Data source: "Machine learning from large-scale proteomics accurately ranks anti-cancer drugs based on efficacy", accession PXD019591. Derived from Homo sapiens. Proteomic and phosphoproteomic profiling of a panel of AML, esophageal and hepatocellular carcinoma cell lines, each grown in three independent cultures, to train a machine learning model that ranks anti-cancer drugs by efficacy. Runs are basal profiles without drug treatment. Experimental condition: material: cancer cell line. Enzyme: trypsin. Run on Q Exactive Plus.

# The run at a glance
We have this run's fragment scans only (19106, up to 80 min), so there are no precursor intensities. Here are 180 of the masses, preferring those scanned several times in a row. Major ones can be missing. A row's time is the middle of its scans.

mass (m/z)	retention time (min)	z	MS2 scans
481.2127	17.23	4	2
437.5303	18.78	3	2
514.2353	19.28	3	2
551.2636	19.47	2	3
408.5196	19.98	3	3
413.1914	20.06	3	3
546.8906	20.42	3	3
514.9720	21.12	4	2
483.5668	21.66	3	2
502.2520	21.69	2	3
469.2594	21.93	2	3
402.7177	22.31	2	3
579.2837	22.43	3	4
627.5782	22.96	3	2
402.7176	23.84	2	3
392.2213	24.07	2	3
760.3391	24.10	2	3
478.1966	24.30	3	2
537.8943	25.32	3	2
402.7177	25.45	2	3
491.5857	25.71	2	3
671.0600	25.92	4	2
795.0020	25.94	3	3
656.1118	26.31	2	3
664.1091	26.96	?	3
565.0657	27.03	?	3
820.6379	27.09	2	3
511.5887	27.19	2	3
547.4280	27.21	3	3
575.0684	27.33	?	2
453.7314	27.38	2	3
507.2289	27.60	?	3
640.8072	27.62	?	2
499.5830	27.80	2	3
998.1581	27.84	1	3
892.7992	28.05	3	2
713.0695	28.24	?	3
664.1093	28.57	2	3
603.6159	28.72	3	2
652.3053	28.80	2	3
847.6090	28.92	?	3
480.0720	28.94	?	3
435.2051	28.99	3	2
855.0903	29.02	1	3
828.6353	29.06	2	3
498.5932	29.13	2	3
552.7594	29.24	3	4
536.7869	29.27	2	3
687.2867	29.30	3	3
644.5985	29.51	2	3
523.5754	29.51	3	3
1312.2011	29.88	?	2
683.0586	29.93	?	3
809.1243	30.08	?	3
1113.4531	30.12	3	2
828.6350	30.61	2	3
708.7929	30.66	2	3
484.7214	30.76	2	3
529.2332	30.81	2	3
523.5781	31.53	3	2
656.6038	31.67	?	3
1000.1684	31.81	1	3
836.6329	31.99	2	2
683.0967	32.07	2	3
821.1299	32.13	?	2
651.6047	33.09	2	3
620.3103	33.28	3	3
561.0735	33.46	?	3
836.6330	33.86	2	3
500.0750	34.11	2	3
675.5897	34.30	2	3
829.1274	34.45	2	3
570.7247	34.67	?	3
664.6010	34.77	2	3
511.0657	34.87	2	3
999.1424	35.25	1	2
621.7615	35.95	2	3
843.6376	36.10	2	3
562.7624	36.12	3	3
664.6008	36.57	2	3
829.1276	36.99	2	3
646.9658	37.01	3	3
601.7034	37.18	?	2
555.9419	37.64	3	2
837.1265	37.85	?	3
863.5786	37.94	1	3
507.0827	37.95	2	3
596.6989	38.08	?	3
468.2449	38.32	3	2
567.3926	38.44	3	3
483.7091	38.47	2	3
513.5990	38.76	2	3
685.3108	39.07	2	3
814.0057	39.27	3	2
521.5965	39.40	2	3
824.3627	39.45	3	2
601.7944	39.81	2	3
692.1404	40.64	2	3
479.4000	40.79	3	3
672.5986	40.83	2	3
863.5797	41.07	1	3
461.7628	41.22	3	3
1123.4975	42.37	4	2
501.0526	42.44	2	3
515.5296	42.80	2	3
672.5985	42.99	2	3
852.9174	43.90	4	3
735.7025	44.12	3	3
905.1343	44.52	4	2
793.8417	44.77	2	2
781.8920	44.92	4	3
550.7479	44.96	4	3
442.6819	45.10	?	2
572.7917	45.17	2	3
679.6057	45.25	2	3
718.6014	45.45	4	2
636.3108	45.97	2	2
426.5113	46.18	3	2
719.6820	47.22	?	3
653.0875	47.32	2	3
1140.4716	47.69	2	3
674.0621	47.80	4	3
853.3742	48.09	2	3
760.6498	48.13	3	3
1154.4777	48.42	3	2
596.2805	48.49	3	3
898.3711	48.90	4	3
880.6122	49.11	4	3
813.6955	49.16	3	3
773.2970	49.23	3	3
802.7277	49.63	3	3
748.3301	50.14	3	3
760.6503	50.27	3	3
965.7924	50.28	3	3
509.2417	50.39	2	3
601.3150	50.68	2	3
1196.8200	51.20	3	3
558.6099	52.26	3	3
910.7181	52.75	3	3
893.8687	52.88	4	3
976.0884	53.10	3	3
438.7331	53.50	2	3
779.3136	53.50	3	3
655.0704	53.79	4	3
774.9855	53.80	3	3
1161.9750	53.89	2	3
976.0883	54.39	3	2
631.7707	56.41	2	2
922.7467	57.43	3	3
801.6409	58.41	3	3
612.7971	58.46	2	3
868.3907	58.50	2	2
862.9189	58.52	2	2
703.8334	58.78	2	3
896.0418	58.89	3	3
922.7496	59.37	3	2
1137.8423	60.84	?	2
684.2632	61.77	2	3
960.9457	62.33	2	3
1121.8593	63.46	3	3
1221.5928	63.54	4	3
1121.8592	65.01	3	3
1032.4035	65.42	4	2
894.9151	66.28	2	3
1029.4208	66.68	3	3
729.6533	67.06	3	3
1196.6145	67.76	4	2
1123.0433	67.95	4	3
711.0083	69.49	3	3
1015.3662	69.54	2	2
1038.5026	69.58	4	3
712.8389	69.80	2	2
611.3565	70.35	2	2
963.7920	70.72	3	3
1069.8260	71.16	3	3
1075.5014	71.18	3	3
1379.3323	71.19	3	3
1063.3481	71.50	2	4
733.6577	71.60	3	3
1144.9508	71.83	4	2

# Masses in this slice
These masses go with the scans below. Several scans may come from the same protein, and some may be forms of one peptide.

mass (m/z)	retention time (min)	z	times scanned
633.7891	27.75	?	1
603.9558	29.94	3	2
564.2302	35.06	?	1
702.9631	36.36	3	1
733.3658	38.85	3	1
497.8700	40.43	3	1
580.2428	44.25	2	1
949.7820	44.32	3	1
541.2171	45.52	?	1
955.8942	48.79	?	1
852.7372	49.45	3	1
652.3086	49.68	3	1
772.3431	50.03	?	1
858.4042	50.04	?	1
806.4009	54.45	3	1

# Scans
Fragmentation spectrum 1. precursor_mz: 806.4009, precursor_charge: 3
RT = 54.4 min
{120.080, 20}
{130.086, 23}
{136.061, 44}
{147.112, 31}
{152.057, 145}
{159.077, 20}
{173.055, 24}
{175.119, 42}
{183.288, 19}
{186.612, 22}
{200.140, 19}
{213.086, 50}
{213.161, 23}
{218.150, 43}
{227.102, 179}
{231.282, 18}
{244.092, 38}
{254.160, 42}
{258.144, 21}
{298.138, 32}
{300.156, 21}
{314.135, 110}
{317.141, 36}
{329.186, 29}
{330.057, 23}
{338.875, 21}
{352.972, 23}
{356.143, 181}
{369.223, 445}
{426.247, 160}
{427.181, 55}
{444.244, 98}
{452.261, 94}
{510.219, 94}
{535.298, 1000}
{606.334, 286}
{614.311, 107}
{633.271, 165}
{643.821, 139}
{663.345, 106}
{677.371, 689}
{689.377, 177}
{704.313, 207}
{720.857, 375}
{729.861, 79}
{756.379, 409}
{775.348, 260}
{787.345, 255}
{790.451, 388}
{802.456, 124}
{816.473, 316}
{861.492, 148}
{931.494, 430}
Best hit: DPTPRPPGLPEEATALAAPS[Phospho]PPR - confident, 99%
Annotation: y5-H3PO4 (535.298), y7-H3PO4 (677.371), y3 (369.223), b9 (931.494), b15-H2O++ (756.379), y8-H3PO4 (790.451), b14-H2O++ (720.857), y6-H3PO4 (606.334), y7 (775.348), y6 (704.313), internal-PEE (356.143), internal-PE (227.102), y5 (633.271), y9-H3PO4 (861.492), b12++ (643.821), b3 (314.135), internal-PTPR (452.261), b14++ (729.861), internal-PEEA (427.181), b2 (213.086), y2-H2O (254.160), y1 (175.119), y5++ (317.141)

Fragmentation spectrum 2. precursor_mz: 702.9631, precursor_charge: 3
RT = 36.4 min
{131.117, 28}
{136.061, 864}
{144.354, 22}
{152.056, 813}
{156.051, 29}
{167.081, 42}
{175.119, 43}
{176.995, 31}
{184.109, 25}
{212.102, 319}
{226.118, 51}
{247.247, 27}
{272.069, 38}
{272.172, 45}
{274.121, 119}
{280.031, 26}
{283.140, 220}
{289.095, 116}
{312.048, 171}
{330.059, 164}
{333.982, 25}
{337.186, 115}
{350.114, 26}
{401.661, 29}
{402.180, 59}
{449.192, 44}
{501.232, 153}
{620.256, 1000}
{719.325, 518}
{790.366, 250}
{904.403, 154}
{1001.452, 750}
Best hit: LC[Carbamidomethyl]QC[Carbamidomethyl]SDNIDPNAVGNC[Carbamidomethyl]NR - confident, 99%
Annotation: y5 (620.256), y9 (1001.452), y6 (719.325), internal-PN (212.102), y7 (790.366), internal-PNA (283.140), y8 (904.403), y9++ (501.232), b2 (274.121), internal-C[Carbamidomethyl]Q (289.095), b3 (402.180), y3 (449.192), y1 (175.119), internal-PN-CO (184.109)

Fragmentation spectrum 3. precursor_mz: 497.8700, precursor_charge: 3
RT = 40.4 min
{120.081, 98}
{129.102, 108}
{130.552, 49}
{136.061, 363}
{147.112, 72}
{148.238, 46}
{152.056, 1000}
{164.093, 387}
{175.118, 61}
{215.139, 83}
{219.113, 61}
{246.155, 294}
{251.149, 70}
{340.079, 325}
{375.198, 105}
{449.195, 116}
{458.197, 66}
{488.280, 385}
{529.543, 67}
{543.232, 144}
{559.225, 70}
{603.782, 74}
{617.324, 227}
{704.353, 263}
Best hit: RMS[Phospho]ADM[Oxidation]SEIEAR - leaning, 80%; or RM[Oxidation]S[Phospho]ADMSEIEAR - doubtful, 15%
Annotation, assuming the first: y4 (488.280), y2 (246.155), y6 (704.353), y5 (617.324), b5-H3PO4 (543.232), y3 (375.198), y1 (175.118)

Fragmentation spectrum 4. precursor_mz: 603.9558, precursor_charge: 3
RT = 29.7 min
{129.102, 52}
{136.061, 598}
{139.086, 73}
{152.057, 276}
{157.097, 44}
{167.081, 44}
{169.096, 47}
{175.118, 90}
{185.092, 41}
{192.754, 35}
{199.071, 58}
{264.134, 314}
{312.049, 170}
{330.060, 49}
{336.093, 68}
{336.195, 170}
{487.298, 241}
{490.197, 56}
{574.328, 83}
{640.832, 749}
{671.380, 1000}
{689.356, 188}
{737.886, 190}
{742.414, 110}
Best hit: APS[Phospho]PPPPGSEAAPSPSKR - confident, 99%
Annotation: y6 (671.380), y13++ (640.832), y4 (487.298), y15++ (737.886), y14++ (689.356), y6++ (336.195), y7 (742.414), y1 (175.118), y5 (574.328), b3 (336.093), b2 (169.096), internal-PS-CO (157.097), internal-PS-H2O (167.081), internal-PS (185.092)

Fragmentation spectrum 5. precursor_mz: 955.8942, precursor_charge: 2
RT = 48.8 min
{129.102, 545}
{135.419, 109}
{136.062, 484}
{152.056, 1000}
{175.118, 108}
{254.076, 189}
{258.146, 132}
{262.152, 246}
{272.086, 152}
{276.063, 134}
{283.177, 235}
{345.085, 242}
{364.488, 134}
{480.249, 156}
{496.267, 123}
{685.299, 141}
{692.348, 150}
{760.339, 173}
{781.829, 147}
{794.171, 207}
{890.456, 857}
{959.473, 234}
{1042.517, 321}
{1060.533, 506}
Best hit: DC[Carbamidomethyl]SYGAVTS[Phospho]PTSTLESR - fairly confident, 90%
Annotation: y8 (890.456), y10-H3PO4 (1060.533), y2 (262.152), b3-H2O (345.085), y9-H3PO4 (959.473), y9-H3PO4++ (480.249), y6 (692.348), b2 (276.063), y1 (175.118)

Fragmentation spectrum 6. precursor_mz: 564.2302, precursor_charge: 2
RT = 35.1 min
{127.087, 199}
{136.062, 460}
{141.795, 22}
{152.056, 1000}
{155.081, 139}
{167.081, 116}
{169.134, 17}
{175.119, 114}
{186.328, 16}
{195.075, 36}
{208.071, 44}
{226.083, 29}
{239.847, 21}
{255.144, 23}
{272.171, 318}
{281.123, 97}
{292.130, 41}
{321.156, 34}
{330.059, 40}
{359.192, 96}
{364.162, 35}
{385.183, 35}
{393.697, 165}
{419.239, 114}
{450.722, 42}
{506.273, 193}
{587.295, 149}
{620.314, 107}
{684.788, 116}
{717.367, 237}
Best hit: ENS[Phospho]PNSFPR - confident, 99%
Annotation: y2 (272.171), y6 (717.367), y4 (506.273), y7-H3PO4++ (393.697), y3 (419.239), y1 (175.119), y5 (620.314), y8-H3PO4++ (450.722), b2-H2O (226.083), y2-NH3 (255.144)

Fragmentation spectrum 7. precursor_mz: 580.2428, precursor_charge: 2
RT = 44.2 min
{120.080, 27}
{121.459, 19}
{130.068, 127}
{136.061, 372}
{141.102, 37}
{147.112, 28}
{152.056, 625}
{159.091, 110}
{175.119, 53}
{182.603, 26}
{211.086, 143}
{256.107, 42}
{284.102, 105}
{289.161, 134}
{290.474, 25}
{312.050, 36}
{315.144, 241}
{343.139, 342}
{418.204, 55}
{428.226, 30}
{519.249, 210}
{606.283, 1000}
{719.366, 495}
Best hit: SS[Phospho]WLSTEGGR - tentative, 60%; or S[Phospho]SWLSTEGGR - doubtful, 35%
Annotation, assuming the first: y6 (606.283), y7 (719.366), b3-H3PO4 (343.139), y5 (519.249), y3 (289.161), imm. W (159.091), y4 (418.204), y1 (175.119)

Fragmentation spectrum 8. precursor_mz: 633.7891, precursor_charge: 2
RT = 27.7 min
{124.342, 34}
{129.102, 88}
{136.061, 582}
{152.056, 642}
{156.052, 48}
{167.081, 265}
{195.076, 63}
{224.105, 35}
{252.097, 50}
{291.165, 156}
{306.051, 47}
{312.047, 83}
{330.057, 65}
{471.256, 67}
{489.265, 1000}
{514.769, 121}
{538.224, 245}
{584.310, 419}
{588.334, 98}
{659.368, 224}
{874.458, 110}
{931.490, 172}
Best hit: AS[Phospho]PGSQAVPTSGK - confident, 99%
Annotation: y5 (489.265), y7 (659.368), y10 (931.490), y3 (291.165), y11++ (514.769), y9 (874.458), y6 (588.334), y1-H2O (129.102), y5-H2O (471.256)

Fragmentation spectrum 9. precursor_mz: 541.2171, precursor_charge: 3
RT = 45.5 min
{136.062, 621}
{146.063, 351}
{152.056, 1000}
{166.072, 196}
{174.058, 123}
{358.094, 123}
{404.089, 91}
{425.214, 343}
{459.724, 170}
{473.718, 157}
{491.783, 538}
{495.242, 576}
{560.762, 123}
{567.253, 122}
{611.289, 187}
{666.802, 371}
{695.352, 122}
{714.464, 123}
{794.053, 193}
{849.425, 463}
Best hit: [Acetyl]-METMAS[Phospho]PGKDNYR - confident, 99%
Annotation: y9-H3PO4++ (495.242), y7 (849.425), a1 (146.063), y7++ (425.214), y11-H3PO4++ (611.289), y8-H3PO4++ (459.724), b1 (174.058), y10-H3PO4++ (560.762), y4 (567.253), y5 (695.352)

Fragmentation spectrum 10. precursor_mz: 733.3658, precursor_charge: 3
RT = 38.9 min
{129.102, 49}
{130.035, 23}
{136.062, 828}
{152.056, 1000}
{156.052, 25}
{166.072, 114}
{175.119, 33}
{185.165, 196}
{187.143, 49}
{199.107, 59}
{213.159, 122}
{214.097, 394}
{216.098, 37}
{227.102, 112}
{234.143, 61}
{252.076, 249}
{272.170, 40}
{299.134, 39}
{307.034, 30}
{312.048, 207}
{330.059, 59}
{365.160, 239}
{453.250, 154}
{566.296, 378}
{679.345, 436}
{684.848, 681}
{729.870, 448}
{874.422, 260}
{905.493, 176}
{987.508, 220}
Best hit: no confident match

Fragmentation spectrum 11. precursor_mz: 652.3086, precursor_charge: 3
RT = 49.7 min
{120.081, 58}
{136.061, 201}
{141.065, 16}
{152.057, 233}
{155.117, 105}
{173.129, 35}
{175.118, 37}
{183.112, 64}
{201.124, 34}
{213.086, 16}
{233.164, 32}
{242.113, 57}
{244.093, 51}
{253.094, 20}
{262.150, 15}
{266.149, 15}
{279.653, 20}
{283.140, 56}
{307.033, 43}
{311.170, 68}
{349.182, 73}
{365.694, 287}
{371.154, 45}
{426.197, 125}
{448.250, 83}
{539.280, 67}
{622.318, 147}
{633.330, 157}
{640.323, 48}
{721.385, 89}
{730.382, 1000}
Best hit: S[Phospho]IQDLTVTGTEPGQVSSR - fairly confident, 95%
Annotation: y7 (730.382), y7++ (365.694), y6 (633.330), b4-H3PO4 (426.197), y4 (448.250), y3 (349.182), b3-H3PO4 (311.170), b5-H3PO4 (539.280), b2-H3PO4 (183.112), internal-PGQ (283.140), internal-QD (244.093), b6-H3PO4 (640.323), y1 (175.118), internal-TV-CO (173.129), internal-TV (201.124), y5-H2O++ (279.653), a2 (253.094), y2 (262.150)

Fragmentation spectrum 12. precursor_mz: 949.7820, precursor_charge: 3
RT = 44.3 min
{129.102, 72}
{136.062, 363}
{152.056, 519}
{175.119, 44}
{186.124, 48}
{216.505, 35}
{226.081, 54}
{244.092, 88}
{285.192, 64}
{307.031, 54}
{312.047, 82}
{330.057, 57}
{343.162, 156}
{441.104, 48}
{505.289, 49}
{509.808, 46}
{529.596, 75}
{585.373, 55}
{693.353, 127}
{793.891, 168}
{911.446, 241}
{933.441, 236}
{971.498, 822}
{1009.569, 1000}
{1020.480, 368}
Best hit: QDVVGKT[Phospho]PPSTTVGSHS[Phospho]PPETPVLTR - tentative, 40%; or QDVVGKT[Phospho]PPSTTVGS[Phospho]HSPPETPVLTR - doubtful, 10%
Annotation, assuming the first: y9 (1009.569), y19-H3PO4++ (971.498), b3 (343.162), b2 (244.092), internal-VGK (285.192), y5 (585.373), b2-H2O (226.081), y9++ (505.289), y3-H2O++ (186.124), y1 (175.119)

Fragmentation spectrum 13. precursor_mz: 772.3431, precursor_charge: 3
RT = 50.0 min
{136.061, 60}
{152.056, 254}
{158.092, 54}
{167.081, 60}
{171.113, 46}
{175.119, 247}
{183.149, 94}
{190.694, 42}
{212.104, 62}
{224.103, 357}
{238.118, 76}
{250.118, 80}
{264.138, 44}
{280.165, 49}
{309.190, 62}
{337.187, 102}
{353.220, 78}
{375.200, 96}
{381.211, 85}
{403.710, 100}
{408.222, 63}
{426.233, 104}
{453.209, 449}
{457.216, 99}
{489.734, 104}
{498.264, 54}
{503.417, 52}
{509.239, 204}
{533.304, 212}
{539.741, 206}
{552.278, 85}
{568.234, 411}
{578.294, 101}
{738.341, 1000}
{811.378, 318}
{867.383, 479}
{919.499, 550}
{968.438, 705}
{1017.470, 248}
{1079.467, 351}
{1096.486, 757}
Best hit: ST[Phospho]PLSQPSANGVQTEGLDYDR - tentative, 55%; or S[Phospho]TPLSQPSANGVQTEGLDYDR - doubtful, 20%; or STPLS[Phospho]QPSANGVQTEGLDYDR - doubtful, 10%
Annotation, assuming the first: y6 (738.341), y9 (1096.486), y8 (968.438), y7 (867.383), y3 (453.209), y4 (568.234), y9-NH3 (1079.467), y15++ (811.378), y1 (175.119), y9-H2O++ (539.741), internal-PLSQ (426.233), b4-H3PO4 (381.211), y1-NH3 (158.092), internal-GL (171.113)

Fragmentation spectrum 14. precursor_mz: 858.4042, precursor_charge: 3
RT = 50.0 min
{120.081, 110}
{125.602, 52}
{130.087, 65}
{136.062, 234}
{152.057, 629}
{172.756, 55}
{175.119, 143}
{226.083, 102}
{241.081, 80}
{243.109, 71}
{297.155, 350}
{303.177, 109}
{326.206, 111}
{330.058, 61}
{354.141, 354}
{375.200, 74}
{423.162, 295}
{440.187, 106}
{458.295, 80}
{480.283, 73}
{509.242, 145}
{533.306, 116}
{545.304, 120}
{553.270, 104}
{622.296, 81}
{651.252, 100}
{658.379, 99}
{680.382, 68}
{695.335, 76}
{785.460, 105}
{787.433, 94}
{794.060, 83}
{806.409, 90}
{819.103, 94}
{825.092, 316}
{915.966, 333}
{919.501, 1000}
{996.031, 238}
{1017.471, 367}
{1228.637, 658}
Best hit: QNS[Phospho]QLPAQVQNGPSQEELEIQR - fairly confident, 90%
Annotation: internal-PAQ (297.155), y1 (175.119), y4 (545.304), y2 (303.177), b4-H3PO4 (440.187), b5-H3PO4 (553.270), b2-NH3 (226.083), b5 (651.252), y6 (787.433), b2 (243.109)

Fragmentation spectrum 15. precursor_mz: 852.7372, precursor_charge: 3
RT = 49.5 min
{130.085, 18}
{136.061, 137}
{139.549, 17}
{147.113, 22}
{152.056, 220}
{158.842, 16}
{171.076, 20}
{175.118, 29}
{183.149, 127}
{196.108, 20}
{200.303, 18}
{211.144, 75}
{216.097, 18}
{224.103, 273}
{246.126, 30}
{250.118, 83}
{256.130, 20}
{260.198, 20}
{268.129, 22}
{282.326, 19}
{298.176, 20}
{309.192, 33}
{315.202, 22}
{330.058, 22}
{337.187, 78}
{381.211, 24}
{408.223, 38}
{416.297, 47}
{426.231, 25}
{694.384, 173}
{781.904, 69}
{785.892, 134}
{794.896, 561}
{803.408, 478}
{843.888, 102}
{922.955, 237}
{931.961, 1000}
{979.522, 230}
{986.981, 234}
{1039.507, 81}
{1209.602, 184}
Best hit: ST[Phospho]PLSQPSANGVQTEGLDYDRLK - leaning, 70%; or S[Phospho]TPLSQPSANGVQTEGLDYDRLK - doubtful, 20%
Annotation, assuming the first: y17++ (931.961), y17-H2O++ (922.955), y18-H2O++ (986.981), y8 (979.522), y10 (1209.602), y5 (694.384), internal-PL-CO (183.149), y19++ (1039.507), internal-PL (211.144), y3 (416.297), internal-PLSQ (426.231), b4-H3PO4 (381.211), b3-H3PO4 (268.129), y1 (147.113), b2-H3PO4 (171.076), internal-PLS (298.176), y2 (260.198), internal-PSA (256.130), y1-NH3 (130.085), internal-SQ (216.097)

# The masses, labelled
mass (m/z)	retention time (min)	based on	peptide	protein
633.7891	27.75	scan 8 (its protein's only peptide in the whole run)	AS[Phospho]PGSQAVPTSGK	TMEM88 (rests on one peptide)
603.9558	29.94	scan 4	APS[Phospho]PPPPGSEAAPSPSKR	SCARF2
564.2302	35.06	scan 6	ENS[Phospho]PNSFPR	RELCH
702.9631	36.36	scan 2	LC[Carbamidomethyl]QC[Carbamidomethyl]SDNIDPNAVGNC[Carbamidomethyl]NR	LAMC1
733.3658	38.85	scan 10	not assigned	-
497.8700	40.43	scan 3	RMS[Phospho]ADM[Oxidation]SEIEAR (site uncertain)	MAP3K7
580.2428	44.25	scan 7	SS[Phospho]WLSTEGGR (site uncertain)	RAB11FIP5
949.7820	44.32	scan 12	QDVVGKT[Phospho]PPSTTVGSHS[Phospho]PPETPVLTR (only a guess)	ZMYND8, if the peptide is right
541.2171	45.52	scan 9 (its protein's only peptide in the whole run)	[Acetyl]-METMAS[Phospho]PGKDNYR	KPNA6 (rests on one peptide)
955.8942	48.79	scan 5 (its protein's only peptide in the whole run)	DC[Carbamidomethyl]SYGAVTS[Phospho]PTSTLESR	TANC2 (rests on one peptide)
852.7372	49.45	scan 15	ST[Phospho]PLSQPSANGVQTEGLDYDRLK (site uncertain)	ENAH
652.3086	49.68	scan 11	S[Phospho]IQDLTVTGTEPGQVSSR	MAP3K7
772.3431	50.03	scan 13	ST[Phospho]PLSQPSANGVQTEGLDYDR (site uncertain)	ENAH
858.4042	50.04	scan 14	QNS[Phospho]QLPAQVQNGPSQEELEIQR	ENAH
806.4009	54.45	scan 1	DPTPRPPGLPEEATALAAPS[Phospho]PPR	SCARF2

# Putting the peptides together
- Scans 1 and 4: 2 peptides of Scavenger receptor class F member 2 (SCARF2, Q96GP6). These scans cover residues 685-702 and 723-745 of its 871 residues.
- Scans 3 and 11: 2 peptides of Mitogen-activated protein kinase kinase kinase 7 (MAP3K7, O43318). These scans cover residues 387-398 and 439-456 of its 606 residues.
- Scans 13, 14 and 15: 3 peptides of Protein enabled homolog (ENAH, Q8N8S7). These scans cover residues 123-144 and 537-559 of its 591 residues.